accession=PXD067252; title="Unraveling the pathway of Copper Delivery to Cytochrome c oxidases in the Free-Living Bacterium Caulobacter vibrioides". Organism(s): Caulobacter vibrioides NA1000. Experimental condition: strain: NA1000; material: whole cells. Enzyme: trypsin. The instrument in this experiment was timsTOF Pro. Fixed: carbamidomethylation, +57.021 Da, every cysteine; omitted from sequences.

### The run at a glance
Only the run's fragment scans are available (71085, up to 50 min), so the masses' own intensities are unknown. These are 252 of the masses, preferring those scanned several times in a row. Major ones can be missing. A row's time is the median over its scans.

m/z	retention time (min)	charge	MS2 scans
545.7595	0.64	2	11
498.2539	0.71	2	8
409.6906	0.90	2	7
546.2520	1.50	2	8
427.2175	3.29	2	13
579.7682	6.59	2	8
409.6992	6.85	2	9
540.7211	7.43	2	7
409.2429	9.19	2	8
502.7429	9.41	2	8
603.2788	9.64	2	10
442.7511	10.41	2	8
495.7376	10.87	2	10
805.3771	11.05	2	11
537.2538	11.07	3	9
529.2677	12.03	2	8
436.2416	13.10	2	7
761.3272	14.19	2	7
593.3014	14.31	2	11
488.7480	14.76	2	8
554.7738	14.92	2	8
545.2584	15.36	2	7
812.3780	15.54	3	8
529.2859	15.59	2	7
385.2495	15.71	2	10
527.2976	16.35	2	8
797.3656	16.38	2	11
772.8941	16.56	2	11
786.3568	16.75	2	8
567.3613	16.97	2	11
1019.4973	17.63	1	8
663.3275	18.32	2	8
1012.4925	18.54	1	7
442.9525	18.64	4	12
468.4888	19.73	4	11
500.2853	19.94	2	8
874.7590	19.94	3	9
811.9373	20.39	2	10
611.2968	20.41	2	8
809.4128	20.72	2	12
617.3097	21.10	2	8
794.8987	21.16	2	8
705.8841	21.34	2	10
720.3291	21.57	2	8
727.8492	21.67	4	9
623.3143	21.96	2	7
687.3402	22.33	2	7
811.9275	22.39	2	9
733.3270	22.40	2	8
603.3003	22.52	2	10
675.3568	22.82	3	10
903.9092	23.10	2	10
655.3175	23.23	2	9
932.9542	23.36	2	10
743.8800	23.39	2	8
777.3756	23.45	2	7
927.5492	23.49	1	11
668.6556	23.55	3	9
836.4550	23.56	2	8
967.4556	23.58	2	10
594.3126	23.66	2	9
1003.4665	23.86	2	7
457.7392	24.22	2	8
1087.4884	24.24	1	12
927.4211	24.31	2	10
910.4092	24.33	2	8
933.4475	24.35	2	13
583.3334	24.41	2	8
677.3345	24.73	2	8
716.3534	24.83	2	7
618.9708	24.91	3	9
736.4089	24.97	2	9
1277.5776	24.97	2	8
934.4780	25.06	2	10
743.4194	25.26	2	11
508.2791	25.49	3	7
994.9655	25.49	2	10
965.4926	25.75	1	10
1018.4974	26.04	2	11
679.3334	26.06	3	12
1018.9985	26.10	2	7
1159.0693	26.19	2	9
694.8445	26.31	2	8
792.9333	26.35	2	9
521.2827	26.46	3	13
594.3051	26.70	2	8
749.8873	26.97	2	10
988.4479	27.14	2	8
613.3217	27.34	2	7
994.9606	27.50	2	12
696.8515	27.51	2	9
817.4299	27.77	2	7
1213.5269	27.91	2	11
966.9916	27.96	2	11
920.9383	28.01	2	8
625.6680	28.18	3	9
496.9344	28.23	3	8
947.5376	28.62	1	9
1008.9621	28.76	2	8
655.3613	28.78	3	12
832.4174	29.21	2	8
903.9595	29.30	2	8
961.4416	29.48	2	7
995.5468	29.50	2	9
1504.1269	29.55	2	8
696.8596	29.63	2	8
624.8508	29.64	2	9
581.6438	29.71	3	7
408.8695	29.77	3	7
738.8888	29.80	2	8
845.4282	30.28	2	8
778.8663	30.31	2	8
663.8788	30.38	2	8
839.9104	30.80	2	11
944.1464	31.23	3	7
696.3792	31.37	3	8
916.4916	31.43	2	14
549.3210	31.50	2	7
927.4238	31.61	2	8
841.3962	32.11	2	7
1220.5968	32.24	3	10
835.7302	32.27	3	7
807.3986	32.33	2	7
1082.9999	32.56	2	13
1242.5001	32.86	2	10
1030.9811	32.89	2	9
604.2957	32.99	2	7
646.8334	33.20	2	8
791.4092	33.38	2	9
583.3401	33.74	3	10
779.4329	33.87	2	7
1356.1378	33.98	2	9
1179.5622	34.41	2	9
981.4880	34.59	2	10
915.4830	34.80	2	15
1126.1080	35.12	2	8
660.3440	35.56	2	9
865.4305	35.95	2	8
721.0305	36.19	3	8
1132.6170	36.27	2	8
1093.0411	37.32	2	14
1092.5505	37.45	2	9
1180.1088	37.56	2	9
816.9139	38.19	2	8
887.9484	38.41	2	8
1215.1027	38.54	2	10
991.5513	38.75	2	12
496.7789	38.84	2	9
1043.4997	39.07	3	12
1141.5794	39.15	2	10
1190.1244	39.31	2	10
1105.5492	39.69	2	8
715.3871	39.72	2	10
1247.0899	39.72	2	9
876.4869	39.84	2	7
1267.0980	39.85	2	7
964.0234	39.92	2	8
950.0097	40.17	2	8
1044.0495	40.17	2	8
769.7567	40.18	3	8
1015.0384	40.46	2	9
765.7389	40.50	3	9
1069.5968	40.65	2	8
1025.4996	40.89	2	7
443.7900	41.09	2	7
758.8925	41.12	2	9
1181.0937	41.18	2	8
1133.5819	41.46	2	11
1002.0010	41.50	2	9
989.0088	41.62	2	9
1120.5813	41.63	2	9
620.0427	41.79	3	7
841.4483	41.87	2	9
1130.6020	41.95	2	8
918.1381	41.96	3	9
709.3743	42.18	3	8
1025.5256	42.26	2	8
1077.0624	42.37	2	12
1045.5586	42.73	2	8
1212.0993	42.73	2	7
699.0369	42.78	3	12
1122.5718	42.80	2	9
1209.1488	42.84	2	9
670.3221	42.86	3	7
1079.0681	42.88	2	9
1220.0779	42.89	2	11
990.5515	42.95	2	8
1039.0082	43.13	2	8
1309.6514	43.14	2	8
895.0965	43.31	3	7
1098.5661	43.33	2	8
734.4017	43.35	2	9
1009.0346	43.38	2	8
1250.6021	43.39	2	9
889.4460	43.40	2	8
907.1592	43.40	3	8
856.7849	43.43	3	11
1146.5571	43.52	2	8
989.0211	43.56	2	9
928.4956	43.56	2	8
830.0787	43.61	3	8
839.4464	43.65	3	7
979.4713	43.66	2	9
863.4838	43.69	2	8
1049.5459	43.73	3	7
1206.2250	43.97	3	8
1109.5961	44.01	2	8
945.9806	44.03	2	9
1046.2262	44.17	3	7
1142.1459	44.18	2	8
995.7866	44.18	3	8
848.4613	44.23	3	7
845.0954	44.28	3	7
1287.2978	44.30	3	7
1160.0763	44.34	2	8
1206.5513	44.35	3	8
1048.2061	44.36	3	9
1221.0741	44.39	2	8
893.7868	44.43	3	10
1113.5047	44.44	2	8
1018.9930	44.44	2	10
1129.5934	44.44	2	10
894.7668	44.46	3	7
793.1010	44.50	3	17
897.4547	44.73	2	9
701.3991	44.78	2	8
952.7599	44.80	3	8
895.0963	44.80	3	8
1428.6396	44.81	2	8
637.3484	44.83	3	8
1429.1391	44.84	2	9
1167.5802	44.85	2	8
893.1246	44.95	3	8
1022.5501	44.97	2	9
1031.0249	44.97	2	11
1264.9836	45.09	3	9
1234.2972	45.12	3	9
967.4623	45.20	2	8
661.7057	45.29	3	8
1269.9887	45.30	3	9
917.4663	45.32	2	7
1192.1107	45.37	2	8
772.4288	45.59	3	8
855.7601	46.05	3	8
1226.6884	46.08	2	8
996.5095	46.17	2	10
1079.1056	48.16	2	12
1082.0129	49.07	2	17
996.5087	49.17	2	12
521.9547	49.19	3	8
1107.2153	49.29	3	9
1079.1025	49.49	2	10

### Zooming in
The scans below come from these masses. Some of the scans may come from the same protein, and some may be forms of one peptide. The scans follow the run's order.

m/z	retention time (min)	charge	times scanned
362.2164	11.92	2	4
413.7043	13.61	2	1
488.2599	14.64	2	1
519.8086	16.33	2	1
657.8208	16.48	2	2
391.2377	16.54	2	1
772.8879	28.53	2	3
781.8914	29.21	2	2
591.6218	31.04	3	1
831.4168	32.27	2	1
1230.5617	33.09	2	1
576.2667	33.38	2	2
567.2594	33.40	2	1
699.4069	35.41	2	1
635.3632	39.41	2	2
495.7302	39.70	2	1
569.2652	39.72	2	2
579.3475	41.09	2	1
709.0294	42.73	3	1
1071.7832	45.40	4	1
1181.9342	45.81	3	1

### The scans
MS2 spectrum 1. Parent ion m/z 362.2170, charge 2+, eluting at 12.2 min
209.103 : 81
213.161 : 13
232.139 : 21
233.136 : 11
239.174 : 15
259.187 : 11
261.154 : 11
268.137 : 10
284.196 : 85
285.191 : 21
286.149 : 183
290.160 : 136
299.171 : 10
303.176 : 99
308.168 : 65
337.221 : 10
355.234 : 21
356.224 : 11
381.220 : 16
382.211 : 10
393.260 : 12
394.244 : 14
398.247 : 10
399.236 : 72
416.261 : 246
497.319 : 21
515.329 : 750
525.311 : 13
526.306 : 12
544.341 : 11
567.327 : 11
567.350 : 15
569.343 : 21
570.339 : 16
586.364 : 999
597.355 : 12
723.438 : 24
Fragment assignments:
586.364 y(6)
515.329 y(5)
416.261 y(4)
286.149 y(3)-NH3
290.160 b(3)-H2O
303.176 y(3)
284.196 internal AVI
209.103 b(2)
399.236 y(4)-NH3
308.168 b(3)
232.139 y(2)
569.343 y(6)-NH3
355.234 internal AVIA
398.247 y(4)-H2O
Rank 1: HAVIAGR
Estimated confidence: 99%

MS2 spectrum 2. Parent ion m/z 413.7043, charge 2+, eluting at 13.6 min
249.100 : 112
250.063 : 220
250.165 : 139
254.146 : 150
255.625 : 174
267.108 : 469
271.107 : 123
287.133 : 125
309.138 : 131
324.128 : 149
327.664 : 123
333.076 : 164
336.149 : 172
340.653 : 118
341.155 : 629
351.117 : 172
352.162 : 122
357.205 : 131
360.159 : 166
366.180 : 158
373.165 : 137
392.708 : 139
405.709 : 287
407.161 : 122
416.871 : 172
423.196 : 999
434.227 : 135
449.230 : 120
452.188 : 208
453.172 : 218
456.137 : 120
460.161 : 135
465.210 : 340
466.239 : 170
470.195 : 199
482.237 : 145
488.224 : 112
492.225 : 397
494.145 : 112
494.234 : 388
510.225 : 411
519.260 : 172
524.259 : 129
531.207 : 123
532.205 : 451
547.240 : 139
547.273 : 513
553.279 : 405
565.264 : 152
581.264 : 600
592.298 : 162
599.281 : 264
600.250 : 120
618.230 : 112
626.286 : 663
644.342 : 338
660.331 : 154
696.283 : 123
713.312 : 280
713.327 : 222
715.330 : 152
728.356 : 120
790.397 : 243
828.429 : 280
Fragment assignments:
423.196 b(4)
267.108 b(2)
494.234 b(5)
466.239 a(5)
565.264 b(6)
324.128 b(3)
340.653 b(7) 2+
249.100 b(2)-H2O
Rank 1: EHGVAADK
Estimated confidence: 95%

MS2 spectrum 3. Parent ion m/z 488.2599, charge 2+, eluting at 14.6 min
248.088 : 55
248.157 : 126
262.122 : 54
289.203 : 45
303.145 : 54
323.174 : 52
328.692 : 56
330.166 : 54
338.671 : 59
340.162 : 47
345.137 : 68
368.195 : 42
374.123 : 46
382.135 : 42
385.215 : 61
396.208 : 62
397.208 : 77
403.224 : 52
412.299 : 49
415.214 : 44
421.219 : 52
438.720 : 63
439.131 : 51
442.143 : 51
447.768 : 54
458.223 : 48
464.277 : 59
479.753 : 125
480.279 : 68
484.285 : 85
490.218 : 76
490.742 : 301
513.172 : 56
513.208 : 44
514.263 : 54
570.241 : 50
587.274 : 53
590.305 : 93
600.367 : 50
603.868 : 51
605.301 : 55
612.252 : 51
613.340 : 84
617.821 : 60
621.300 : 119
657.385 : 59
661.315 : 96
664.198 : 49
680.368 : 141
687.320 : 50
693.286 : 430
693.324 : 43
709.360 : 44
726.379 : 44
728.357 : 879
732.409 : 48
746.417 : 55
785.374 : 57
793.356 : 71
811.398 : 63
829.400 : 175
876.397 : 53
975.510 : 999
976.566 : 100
Fragment assignments: no assignments
Rank 1: no reliable match

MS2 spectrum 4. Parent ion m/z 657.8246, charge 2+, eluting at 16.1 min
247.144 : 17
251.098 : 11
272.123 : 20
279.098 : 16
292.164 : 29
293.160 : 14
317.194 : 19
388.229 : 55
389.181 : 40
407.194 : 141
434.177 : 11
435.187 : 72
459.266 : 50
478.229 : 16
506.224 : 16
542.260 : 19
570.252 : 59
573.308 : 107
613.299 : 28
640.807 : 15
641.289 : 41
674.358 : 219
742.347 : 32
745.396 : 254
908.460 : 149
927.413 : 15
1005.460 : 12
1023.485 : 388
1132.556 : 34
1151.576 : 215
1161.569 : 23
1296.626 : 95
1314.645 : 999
Fragment assignments:
1314.645 parent
1023.485 y(10)
745.396 y(8)
674.358 y(7)
1151.576 y(11)
908.460 y(9)
407.194 b(3)
573.308 y(6)
570.252 b(4)
388.229 y(4)
459.266 y(5)
641.289 b(5)
389.181 b(3)-H2O
742.347 b(6)
292.164 b(2)
613.299 a(5)
317.194 y(3)
542.260 a(4)
279.098 internal DY
478.229 internal KDYA
927.413 b(8)
1005.460 y(10)-H2O
Rank 1: YKDYATNAAAAR
Estimated confidence: 99%

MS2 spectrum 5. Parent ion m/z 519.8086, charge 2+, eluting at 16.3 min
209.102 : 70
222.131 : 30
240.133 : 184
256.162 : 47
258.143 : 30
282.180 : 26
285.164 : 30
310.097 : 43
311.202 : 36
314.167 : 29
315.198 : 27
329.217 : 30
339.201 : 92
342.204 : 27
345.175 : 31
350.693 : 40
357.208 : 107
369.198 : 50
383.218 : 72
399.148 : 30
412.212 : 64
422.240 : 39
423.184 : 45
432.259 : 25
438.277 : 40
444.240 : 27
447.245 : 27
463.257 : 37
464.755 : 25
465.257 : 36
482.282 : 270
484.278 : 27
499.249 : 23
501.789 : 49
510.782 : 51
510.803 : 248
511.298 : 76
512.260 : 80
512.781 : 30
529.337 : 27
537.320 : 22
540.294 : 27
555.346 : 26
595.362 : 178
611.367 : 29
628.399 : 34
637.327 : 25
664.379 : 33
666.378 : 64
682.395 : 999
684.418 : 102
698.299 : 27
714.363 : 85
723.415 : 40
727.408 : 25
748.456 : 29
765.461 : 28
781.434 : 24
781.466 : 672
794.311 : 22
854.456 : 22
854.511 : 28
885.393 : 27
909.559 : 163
Fragment assignments:
682.395 y(6)
781.466 y(7)
482.282 y(4)
510.803 parent-H2O 2+
240.133 b(2)-H2O
595.362 y(5)
909.559 y(8)
357.208 b(3)
339.201 b(3)-H2O
511.298 parent-NH3 2+
383.218 y(3)
209.102 internal HA
465.257 y(4)-NH3
664.379 y(6)-H2O
329.217 a(3)
258.143 b(2)
444.240 b(4)
540.294 b(5)-NH3
315.198 internal KVS
Rank 1: EKVSLVHAR
Estimated confidence: 99%

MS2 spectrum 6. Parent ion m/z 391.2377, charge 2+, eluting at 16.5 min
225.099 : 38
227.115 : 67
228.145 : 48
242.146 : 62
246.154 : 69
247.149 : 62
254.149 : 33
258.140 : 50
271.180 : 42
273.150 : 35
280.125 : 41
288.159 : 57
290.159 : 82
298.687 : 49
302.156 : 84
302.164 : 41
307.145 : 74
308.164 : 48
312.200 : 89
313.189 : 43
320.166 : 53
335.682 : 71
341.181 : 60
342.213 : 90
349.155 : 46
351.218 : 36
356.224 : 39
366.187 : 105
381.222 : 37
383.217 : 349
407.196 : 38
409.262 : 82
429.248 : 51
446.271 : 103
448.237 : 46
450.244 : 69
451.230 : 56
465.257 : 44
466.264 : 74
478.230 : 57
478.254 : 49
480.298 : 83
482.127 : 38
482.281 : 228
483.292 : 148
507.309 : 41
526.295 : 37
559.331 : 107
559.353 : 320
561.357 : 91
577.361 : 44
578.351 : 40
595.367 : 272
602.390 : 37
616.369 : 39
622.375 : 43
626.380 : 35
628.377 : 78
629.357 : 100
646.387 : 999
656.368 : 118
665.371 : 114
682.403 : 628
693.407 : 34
Compared with scan 5, the neutral mass is about 257.14 Da lighter. Recurring here: scan 5's y(3), y(4), y(5) and y(6).
Fragment assignments:
682.403 y(6)
383.217 y(3)
595.367 y(5)
482.281 y(4)
665.371 y(6)-NH3
366.187 y(3)-NH3
246.154 y(2)
228.145 y(2)-H2O
465.257 y(4)-NH3
578.351 y(5)-NH3
Rank 1: VSLVHAR
Estimated confidence: 99%

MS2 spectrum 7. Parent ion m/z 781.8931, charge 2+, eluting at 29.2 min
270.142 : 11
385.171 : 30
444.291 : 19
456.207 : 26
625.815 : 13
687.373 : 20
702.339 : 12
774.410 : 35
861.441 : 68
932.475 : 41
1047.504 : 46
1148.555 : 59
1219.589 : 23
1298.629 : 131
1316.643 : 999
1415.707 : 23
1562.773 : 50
Fragment assignments:
1316.643 y(13)
1298.629 y(13)-H2O
861.441 y(8)
1148.555 y(11)
1562.773 parent
1047.504 y(10)
932.475 y(9)
774.410 y(7)
385.171 internal PATD
456.207 internal PATDA
1219.589 y(12)
1415.707 y(14)
687.373 y(6)
444.291 y(4)
702.339 b(7)
270.142 internal PAT
Rank 1: FVPATDASSNEGLVR
Estimated confidence: 99%

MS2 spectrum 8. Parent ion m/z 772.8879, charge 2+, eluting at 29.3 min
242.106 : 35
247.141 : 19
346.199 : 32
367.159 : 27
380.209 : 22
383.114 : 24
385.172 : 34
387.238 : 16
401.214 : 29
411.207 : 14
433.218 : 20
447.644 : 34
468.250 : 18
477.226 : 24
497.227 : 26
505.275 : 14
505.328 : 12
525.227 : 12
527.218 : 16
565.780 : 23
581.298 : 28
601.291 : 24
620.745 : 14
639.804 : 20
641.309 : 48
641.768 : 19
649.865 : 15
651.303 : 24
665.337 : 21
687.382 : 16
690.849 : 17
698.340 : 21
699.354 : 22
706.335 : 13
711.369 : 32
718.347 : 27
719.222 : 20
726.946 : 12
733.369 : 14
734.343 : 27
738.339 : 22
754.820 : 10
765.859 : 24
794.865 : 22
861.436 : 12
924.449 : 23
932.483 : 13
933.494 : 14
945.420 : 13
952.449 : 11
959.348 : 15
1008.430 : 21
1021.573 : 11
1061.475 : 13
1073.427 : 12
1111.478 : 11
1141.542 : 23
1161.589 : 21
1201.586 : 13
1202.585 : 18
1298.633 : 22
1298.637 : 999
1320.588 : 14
Fragment assignments:
641.309 y(13)-NH3 2+
601.291 y(12) 2+
565.780 y(11) 2+
699.354 y(14) 2+
1298.633 y(13)
247.141 b(2)
1202.585 y(12) isotope
690.849 y(14)-NH3 2+
687.382 y(6)
933.494 y(9) isotope
932.483 y(9)
1201.586 y(12)
861.436 y(8)
Rank 1: FVPAT[-18.0106]DASSNEGLVR
Estimated confidence: 25%
Close rivals: FVPATD[-18.0106]ASSNEGLVR [10%]

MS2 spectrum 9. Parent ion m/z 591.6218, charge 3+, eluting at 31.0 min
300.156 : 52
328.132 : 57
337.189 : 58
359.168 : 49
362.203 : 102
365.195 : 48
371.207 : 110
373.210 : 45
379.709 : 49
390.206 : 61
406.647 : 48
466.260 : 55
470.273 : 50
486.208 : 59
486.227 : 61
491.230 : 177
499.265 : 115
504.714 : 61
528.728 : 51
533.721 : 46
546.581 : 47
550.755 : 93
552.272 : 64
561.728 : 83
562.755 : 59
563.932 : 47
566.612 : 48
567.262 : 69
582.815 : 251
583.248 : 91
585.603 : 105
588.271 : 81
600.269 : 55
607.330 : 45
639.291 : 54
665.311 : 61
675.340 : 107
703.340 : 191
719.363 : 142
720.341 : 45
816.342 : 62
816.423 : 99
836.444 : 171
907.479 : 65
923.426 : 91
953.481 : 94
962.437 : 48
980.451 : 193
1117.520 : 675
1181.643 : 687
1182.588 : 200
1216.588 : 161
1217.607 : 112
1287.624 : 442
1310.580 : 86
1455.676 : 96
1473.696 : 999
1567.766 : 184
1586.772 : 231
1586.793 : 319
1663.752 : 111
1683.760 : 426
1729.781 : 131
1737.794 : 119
Fragment assignments:
1473.696 y(13)
1117.520 y(10)
1287.624 y(12)
1586.793 y(14)
980.451 y(9)
1216.588 y(11)
499.265 y(4)
371.207 internal LWA
362.203 y(3)
1455.676 y(13)-H2O
550.755 y(10)-NH3 2+
923.426 y(8)
486.227 b(4)
300.156 b(3)
470.273 internal LWAV
962.437 y(9)-H2O
365.195 internal AVHG
Rank 1: GELWAVHGGGFYHSQK
Estimated confidence: 99%

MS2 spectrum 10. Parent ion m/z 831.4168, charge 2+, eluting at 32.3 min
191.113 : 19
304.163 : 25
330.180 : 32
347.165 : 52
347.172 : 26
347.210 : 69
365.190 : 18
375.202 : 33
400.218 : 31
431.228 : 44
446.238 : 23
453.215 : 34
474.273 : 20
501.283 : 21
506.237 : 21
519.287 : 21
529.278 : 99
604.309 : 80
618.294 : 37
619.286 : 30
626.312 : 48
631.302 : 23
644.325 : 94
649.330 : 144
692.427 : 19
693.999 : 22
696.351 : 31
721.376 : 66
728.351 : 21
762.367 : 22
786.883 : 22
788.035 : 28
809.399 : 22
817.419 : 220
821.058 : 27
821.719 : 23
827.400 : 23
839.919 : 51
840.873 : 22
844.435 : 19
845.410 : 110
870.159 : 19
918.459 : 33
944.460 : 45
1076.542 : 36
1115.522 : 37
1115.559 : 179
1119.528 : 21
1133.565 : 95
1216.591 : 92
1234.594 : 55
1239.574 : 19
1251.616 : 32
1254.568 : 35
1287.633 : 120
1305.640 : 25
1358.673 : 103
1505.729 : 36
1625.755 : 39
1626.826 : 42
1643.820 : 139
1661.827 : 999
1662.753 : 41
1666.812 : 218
Fragment assignments:
1661.827 parent
817.419 y(7)
1115.559 y(11)-H2O
649.330 y(5)
1287.633 y(13)
845.410 b(10)
1358.673 y(14)
529.278 b(6)
1133.565 y(11)
644.325 y(13) 2+
1216.591 y(12)
347.210 a(4)
431.228 internal APVY
1076.542 y(10)
1505.729 y(15)
453.215 y(3)
375.202 b(4)
918.459 y(8)
347.172 internal GFAA
304.163 b(3)
446.238 b(5)
827.400 b(10)-H2O
501.283 a(6)
Rank 1: VGFAAT[-18.0106]GGTTPAPVYDR
Estimated confidence: 45%
Close rivals: VGFAATGGT[-18.0106]TPAPVYDR [35%]; VGFAATGGTT[-18.0106]PAPVYDR [10%]

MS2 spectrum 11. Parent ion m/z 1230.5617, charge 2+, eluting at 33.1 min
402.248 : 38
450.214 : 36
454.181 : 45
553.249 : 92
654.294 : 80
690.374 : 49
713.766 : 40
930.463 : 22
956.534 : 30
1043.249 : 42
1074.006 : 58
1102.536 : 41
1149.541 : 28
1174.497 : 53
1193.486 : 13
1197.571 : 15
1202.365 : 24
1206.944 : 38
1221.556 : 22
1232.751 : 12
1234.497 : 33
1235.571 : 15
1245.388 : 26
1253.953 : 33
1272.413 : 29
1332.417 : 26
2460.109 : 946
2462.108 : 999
Fragment assignments:
2460.109 parent
553.249 b(5)
654.294 b(6)
454.181 b(4)
402.248 y(4)
1221.556 parent-H2O 2+
Rank 1: MNAHVTPDSVTADSDETWTVAGR
Estimated confidence: 60%

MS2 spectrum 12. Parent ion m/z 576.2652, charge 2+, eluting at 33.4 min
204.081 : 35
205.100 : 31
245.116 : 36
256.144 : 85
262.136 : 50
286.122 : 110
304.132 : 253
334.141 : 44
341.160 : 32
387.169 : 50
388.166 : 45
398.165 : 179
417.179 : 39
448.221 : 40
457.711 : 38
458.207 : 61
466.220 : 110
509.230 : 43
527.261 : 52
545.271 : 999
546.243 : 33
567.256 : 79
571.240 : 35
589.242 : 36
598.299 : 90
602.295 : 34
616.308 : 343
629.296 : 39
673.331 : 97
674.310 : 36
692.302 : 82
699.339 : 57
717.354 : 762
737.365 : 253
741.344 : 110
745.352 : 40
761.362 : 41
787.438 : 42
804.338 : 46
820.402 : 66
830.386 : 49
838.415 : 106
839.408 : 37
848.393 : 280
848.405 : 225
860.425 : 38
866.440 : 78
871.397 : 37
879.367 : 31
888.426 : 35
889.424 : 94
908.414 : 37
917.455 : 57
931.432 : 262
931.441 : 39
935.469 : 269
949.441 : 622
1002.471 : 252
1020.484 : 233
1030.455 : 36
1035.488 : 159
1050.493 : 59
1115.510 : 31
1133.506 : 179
Fragment assignments:
545.271 y(4)
717.354 y(6)
949.441 y(8)
616.308 y(5)
848.393 y(7)
931.432 y(8)-H2O
304.132 b(3)
1002.471 y(9)-H2O
1020.484 y(9)
286.122 b(3)-H2O
466.220 y(8)-H2O 2+
598.299 y(5)-H2O
567.256 parent-H2O 2+
699.339 y(6)-H2O
527.261 y(4)-H2O
262.136 y(2)
830.386 y(7)-H2O
334.141 internal TMT
448.221 y(3)
589.242 b(6)-H2O
245.116 y(2)-NH3
Rank 1: MATMTAPWDK
Estimated confidence: 99%

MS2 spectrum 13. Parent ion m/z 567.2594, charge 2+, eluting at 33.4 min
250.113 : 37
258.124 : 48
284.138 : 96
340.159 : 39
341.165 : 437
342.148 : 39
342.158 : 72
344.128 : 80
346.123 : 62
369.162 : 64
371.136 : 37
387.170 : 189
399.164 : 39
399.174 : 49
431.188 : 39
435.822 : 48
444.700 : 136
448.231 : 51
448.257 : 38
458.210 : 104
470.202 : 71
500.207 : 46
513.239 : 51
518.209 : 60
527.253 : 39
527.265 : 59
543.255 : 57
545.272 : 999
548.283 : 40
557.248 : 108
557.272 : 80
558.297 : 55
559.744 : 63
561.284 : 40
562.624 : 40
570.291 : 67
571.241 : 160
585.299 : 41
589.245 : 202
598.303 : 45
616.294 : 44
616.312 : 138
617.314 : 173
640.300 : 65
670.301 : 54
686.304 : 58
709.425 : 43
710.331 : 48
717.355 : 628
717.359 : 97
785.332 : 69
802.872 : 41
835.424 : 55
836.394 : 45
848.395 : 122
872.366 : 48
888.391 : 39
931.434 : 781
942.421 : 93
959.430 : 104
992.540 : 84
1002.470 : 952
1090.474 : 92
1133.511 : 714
Against scan 12, this peptide measures about 18.01 Da lighter. The peaks in common include scan 12's y(4), y(5), y(6) and y(7). Moved by the same mass: scan 12's y(8) to 931.434, y(9) to 1002.470.
Fragment assignments:
545.272 y(4)
1002.470 y(9)
931.434 y(8)
1133.511 parent
717.355 y(6)
589.245 b(6)
387.170 internal AT[-18.0106]MT
571.241 b(6)-H2O
616.312 y(5)
848.395 y(7)
284.138 internal PW
470.202 internal APWD
518.209 b(5)
527.265 y(4)-H2O
686.304 b(7)
258.124 a(3)
598.303 y(5)-H2O
399.164 internal PWD
431.188 y(3)-NH3
Rank 1: MAT[-18.0106]MTAPWDK
Estimated confidence: 90%

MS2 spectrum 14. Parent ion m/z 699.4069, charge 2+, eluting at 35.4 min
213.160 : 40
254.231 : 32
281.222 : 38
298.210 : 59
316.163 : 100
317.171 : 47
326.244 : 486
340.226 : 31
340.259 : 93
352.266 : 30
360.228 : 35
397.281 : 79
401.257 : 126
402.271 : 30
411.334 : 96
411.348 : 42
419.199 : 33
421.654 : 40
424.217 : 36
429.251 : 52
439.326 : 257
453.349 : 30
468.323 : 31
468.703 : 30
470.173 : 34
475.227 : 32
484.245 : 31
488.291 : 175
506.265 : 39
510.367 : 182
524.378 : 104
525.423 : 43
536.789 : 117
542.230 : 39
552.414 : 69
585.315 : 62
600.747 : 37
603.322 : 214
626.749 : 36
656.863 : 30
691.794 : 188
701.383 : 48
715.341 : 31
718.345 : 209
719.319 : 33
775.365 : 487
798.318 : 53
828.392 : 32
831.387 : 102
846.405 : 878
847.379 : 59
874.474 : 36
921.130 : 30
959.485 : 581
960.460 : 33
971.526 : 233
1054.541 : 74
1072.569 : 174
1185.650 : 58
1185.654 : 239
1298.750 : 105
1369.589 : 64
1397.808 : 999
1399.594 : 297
Fragment assignments:
1397.808 parent
846.405 y(8)
959.485 y(9)
775.365 y(7)
326.244 b(3)
439.326 b(4)
1185.654 y(11)
603.322 y(5)
718.345 y(6)
488.291 y(4)
1072.569 y(10)
536.789 y(10) 2+
1298.750 y(12)
411.334 a(4)
340.259 internal LLL
552.414 b(5)
585.315 y(5)-H2O
298.210 internal LLA
213.160 b(2)
360.228 y(3)
828.392 y(8)-H2O
Rank 1: VLLLLAGDDQGRK
Estimated confidence: 99%

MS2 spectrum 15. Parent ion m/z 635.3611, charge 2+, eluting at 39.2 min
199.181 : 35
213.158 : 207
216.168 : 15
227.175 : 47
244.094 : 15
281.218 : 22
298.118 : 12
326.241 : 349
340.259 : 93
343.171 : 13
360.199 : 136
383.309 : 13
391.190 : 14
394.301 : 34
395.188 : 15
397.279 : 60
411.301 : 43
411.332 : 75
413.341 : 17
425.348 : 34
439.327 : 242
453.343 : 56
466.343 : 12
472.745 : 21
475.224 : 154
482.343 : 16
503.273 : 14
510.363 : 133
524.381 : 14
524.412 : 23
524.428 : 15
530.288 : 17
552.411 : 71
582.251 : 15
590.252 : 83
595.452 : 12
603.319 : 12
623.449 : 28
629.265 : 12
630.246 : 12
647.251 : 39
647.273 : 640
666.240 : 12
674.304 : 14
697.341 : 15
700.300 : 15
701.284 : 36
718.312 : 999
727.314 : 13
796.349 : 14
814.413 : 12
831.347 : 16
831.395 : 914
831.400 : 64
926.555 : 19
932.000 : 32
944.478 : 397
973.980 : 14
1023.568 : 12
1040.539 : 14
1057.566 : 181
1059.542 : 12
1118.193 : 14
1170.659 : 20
Compared with scan 14, the neutral mass is about 128.09 Da lighter. The peaks in common include that scan's b(2), b(3), b(4) and b(5). Shifted by that mass: scan 14's y(4) to 360.199 (y(3) here), y(5) to 475.224 (y(4) here), y(6) to 590.252 (y(5) here), y(7) to 647.273 (y(6) here), y(8) to 718.312 (y(7) here).
Fragment assignments:
718.312 y(7)
831.395 y(8)
647.273 y(6)
944.478 y(9)
326.241 b(3)
439.327 b(4)
213.158 b(2)
1057.566 y(10)
475.224 y(4)
360.199 y(3)
340.259 internal LLL
590.252 y(5)
411.332 a(4)
552.411 b(5)
453.343 internal LLLL
227.175 internal LL
701.284 y(7)-NH3
199.181 internal LL-CO
623.449 b(6)
524.412 a(5)
472.745 y(9) 2+
244.094 internal DQ
700.300 y(7)-H2O
1040.539 y(10)-NH3
343.171 y(3)-NH3
629.265 y(6)-H2O
595.452 a(6)
630.246 y(6)-NH3
Rank 1: VLLLLAGDDQGR
Estimated confidence: 99%

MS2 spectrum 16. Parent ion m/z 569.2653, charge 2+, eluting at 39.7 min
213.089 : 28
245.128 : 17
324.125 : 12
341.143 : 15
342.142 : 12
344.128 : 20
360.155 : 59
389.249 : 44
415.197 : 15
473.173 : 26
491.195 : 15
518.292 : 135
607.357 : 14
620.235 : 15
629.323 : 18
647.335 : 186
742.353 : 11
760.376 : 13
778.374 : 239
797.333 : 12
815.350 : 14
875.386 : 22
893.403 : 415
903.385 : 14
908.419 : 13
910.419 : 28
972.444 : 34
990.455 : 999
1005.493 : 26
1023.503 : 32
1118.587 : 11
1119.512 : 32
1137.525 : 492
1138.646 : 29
Fragment assignments:
990.455 y(8)
1137.525 parent
893.403 y(7)
778.374 y(6)
647.335 y(5)
518.292 y(4)
360.155 b(3)
389.249 y(3)
972.444 y(8)-H2O
213.089 internal PD
473.173 internal PDME
875.386 y(7)-H2O
344.128 internal PDM
629.323 y(5)-H2O
245.128 b(2)
620.235 b(5)
491.195 b(4)
342.142 b(3)-H2O
Rank 1: FPDMEETLR
Estimated confidence: 99%

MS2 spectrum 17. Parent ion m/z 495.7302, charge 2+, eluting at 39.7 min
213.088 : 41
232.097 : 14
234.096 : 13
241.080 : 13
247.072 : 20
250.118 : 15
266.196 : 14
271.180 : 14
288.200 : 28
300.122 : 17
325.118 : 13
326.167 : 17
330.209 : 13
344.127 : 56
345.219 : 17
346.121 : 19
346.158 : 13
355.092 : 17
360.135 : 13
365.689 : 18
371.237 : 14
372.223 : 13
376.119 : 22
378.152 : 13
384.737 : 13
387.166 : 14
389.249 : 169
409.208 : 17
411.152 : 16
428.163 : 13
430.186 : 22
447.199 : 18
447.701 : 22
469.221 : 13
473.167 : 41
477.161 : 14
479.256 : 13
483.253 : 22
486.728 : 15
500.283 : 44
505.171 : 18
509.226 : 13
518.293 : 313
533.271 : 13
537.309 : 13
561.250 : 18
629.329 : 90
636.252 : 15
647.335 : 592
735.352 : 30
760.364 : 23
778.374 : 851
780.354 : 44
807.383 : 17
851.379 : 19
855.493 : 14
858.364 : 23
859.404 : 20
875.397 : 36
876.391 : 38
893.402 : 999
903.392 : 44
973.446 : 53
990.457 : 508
Against scan 16, the neutral mass is about 147.07 Da lighter. The peaks in common include scan 16's y(3), y(4), y(5), y(6) and y(7). Moved by the same mass: that scan's b(3) to 213.088 (b(2) here), b(4) to 344.127 (b(3) here), b(5) to 473.167 (b(4) here).
Fragment assignments:
893.402 y(7)
778.374 y(6)
647.335 y(5)
990.457 parent
518.293 y(4)
389.249 y(3)
629.329 y(5)-H2O
344.127 b(3)
500.283 y(4)-H2O
473.167 b(4)
213.088 b(2)
875.397 y(7)-H2O
288.200 y(2)
760.364 y(6)-H2O
376.119 internal DME
247.072 internal DM
447.199 y(7) 2+
486.728 parent-H2O 2+
271.180 y(2)-NH3
371.237 y(3)-H2O
372.223 y(3)-NH3
Rank 1: PDMEETLR
Estimated confidence: 99%

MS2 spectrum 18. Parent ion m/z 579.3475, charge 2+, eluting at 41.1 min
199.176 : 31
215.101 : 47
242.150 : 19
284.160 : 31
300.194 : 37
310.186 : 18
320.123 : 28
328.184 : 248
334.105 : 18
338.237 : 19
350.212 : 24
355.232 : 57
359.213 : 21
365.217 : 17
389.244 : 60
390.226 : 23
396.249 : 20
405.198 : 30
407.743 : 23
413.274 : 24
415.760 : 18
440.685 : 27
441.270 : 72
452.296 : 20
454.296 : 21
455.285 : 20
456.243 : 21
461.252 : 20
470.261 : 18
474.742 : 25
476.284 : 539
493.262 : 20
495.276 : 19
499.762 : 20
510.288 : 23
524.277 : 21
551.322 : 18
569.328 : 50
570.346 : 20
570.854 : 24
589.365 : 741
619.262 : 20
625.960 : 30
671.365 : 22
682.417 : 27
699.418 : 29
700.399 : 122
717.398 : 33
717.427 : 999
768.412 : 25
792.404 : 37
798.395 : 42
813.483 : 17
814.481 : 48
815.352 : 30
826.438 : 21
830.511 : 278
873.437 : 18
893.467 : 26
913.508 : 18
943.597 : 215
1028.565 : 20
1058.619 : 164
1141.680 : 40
Fragment assignments:
717.427 y(6)
589.365 y(5)
476.284 y(4)
830.511 y(7)
328.184 b(3)
943.597 y(8)
1058.619 y(9)
700.399 y(6)-NH3
441.270 b(4)
389.244 y(3)
355.232 internal LLQ
569.328 b(5)
215.101 b(2)
300.194 a(3)
699.418 y(6)-H2O
682.417 b(6)
413.274 a(4)
350.212 y(6)-H2O 2+
359.213 y(6) 2+
570.346 parent-H2O 2+
242.150 internal LQ
415.760 y(7) 2+
551.322 b(5)-H2O
470.261 internal DLLQ
813.483 y(7)-NH3
Rank 1: VDLLQLSITR
Estimated confidence: 99%

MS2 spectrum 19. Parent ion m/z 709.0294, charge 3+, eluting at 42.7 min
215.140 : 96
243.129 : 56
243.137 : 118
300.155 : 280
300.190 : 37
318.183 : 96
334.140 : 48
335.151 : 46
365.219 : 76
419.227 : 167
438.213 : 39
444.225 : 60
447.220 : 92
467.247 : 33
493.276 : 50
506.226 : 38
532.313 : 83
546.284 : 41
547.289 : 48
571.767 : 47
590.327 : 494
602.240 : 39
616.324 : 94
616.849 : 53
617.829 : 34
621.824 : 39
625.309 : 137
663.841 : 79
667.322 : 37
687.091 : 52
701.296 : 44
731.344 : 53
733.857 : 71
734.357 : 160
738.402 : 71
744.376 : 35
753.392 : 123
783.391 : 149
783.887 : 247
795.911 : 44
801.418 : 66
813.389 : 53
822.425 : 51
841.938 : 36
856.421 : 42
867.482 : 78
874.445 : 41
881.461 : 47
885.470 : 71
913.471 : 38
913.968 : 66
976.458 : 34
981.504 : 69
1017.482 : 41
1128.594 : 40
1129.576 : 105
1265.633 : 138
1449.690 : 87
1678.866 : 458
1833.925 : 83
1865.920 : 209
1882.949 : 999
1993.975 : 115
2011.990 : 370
Fragment assignments:
1882.949 y(16)
590.327 y(5)
1678.866 y(14)
2011.990 y(17)
300.155 b(3)
783.887 y(13) 2+ isotope
1865.920 y(16)-NH3
419.227 a(4)
783.391 y(13) 2+
1265.633 y(10)
753.392 y(6)
243.137 b(2)
1993.975 y(17)-H2O
318.183 internal GFI
215.140 a(2)
447.220 b(4)
1449.690 y(12)-NH3
365.219 y(3)
733.857 y(12) 2+
981.504 y(8)
913.968 y(15) 2+ isotope
444.225 internal PQFA
493.276 y(4)
334.140 internal EGF
438.213 internal VSNH
913.471 y(15) 2+
300.190 internal IVS
Rank 1: LEGFIVSNHFDLYPQFAK
Estimated confidence: 99%

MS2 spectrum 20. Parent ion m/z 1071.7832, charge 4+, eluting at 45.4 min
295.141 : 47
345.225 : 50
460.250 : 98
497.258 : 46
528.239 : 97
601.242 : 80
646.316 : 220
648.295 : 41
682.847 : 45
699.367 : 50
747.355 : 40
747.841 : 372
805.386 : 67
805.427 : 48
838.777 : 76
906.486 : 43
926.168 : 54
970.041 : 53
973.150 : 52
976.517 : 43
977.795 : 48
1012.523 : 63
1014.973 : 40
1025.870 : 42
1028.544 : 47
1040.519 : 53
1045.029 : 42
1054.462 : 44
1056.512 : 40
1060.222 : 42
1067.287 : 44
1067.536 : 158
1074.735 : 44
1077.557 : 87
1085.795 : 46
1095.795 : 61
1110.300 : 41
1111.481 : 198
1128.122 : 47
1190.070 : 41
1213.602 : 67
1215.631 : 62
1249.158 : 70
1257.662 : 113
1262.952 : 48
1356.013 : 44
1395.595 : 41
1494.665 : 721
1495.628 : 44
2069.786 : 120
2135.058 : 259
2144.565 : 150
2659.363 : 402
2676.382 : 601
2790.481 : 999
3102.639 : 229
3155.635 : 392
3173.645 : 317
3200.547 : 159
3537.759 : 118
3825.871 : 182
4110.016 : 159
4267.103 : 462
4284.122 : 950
Fragment assignments:
2790.481 b(24)
4284.122 parent
1494.665 y(14)
2659.363 b(23)-H2O
3155.635 b(28)-H2O
747.841 y(14) 2+
3173.645 b(28)
3102.639 b(27)
646.316 y(6)
1111.481 y(10)
4110.016 b(37)
1067.536 parent-NH3 4+
3537.759 b(31)
1257.662 b(22) 2+
460.250 y(4)
1077.557 b(29) 3+
601.242 internal PNTAGC
838.777 b(22) 3+
1249.158 b(22)-NH3 2+
1213.602 b(32) 3+
970.041 b(17) 2+
345.225 y(3)
699.367 b(6)
497.258 b(9)-H2O 2+
1054.462 y(9)
1067.287 parent-H2O 4+
747.355 y(7)
Rank 1: RVNLTDPSQPLLVDYVKPTEFTYLPNTAGCFTGEDAVR
Estimated confidence: 90%

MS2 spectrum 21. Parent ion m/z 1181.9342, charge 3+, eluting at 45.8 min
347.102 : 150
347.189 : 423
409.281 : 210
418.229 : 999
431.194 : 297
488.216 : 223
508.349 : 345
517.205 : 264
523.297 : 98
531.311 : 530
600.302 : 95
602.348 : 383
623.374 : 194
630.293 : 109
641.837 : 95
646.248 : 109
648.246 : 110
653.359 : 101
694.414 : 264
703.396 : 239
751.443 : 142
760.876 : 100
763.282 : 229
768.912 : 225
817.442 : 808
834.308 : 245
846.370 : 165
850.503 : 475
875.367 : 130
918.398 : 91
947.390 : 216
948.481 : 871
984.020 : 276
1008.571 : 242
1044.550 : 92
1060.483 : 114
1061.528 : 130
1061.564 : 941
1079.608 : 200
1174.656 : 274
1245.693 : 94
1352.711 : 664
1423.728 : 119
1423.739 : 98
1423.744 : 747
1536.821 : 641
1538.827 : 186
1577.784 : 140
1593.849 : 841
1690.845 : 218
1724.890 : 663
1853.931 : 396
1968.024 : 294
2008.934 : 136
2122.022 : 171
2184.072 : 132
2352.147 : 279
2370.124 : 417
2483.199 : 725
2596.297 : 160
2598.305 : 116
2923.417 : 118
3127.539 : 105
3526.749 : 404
Fragment assignments:
418.229 y(4)
1061.564 y(10)
948.481 y(9)
1593.849 b(18)
817.442 y(8)
1423.744 b(16)
2483.199 b(26)
1352.711 b(15)
1724.890 b(19)
1536.821 b(17)
531.311 y(5)
850.503 b(9)
347.189 y(3)
2370.124 b(25)
1853.931 b(20)
602.348 y(6)
508.349 b(5)
431.194 internal IGME
2352.147 b(25)-H2O
1174.656 y(11)
694.414 b(7)
1008.571 b(11)
703.396 y(7)
1690.845 y(16)
409.281 b(4)
1079.608 b(12)
623.374 b(6)
2596.297 b(27)
347.102 internal CDA
751.443 b(8)
1577.784 y(15)
2184.072 b(23)
760.876 y(14) 2+
1245.693 y(12)
1044.550 y(10)-NH3
Rank 1: VPVLVDAGVGTASDAAIGMELGCDAILMNTAIAEAK
Estimated confidence: 98%

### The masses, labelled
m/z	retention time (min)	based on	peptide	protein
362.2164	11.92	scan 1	HAVIAGR	thiG
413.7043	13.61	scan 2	EHGVAADK	Glycosyltransferase (A0A0H3C8N1)
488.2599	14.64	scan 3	not assigned	-
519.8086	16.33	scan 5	EKVSLVHAR	Glycosyltransferase (A0A0H3C8N1)
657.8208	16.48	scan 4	YKDYATNAAAAR	thiG
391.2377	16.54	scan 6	VSLVHAR	Glycosyltransferase (A0A0H3C8N1)
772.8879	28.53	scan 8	FVPAT[-18.0106]DASSNEGLVR (only a guess)	pgl, if the peptide is right
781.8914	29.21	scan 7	FVPATDASSNEGLVR	pgl
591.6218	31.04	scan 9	GELWAVHGGGFYHSQK	Cytochrome c domain membrane protein (A0A0H3C9R9)
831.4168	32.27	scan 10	VGFAAT[-18.0106]GGTTPAPVYDR (site uncertain)	pgl
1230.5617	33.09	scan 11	MNAHVTPDSVTADSDETWTVAGR (uncertain)	thiG, if the peptide is right
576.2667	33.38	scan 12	MATMTAPWDK	pgl
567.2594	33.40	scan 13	MAT[-18.0106]MTAPWDK	pgl
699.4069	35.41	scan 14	VLLLLAGDDQGRK	Glycosyltransferase (A0A0H3C8N1)
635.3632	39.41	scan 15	VLLLLAGDDQGR	Glycosyltransferase (A0A0H3C8N1)
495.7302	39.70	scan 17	PDMEETLR	thiG
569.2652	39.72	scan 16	FPDMEETLR	thiG
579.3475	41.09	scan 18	VDLLQLSITR	scpA
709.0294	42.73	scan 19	LEGFIVSNHFDLYPQFAK	NAD/NADH-dependent eicosanoid dehydrogenase (A0A0H3C864)
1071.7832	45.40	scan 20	RVNLTDPSQPLLVDYVKPTEFTYLPNTAGCFTGEDAVR	thiG
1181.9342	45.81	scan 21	VPVLVDAGVGTASDAAIGMELGCDAILMNTAIAEAK	thiG

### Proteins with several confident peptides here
- Scans 1, 4, 16, 17, 20 and 21: 6 peptides of Thiazole synthase (thiG, B8GWN0). These scans cover residues 36-47, 60-97, 123-131, 193-228 and 239-245 of its 269 residues. Scan 11 may belong here too.
- Scans 2, 5, 6, 14 and 15: 5 peptides of Glycosyltransferase (CCNA_01104, A0A0H3C8N1). These scans cover residues 87-95, 156-163 and 234-246 of its 390 residues.
- Scans 7, 10, 12 and 13: 3 peptides of 6-phosphogluconolactonase (pgl, Q9A6N1). These scans cover residues 39-65 and 75-89 of its 232 residues. Scan 8 may belong here too.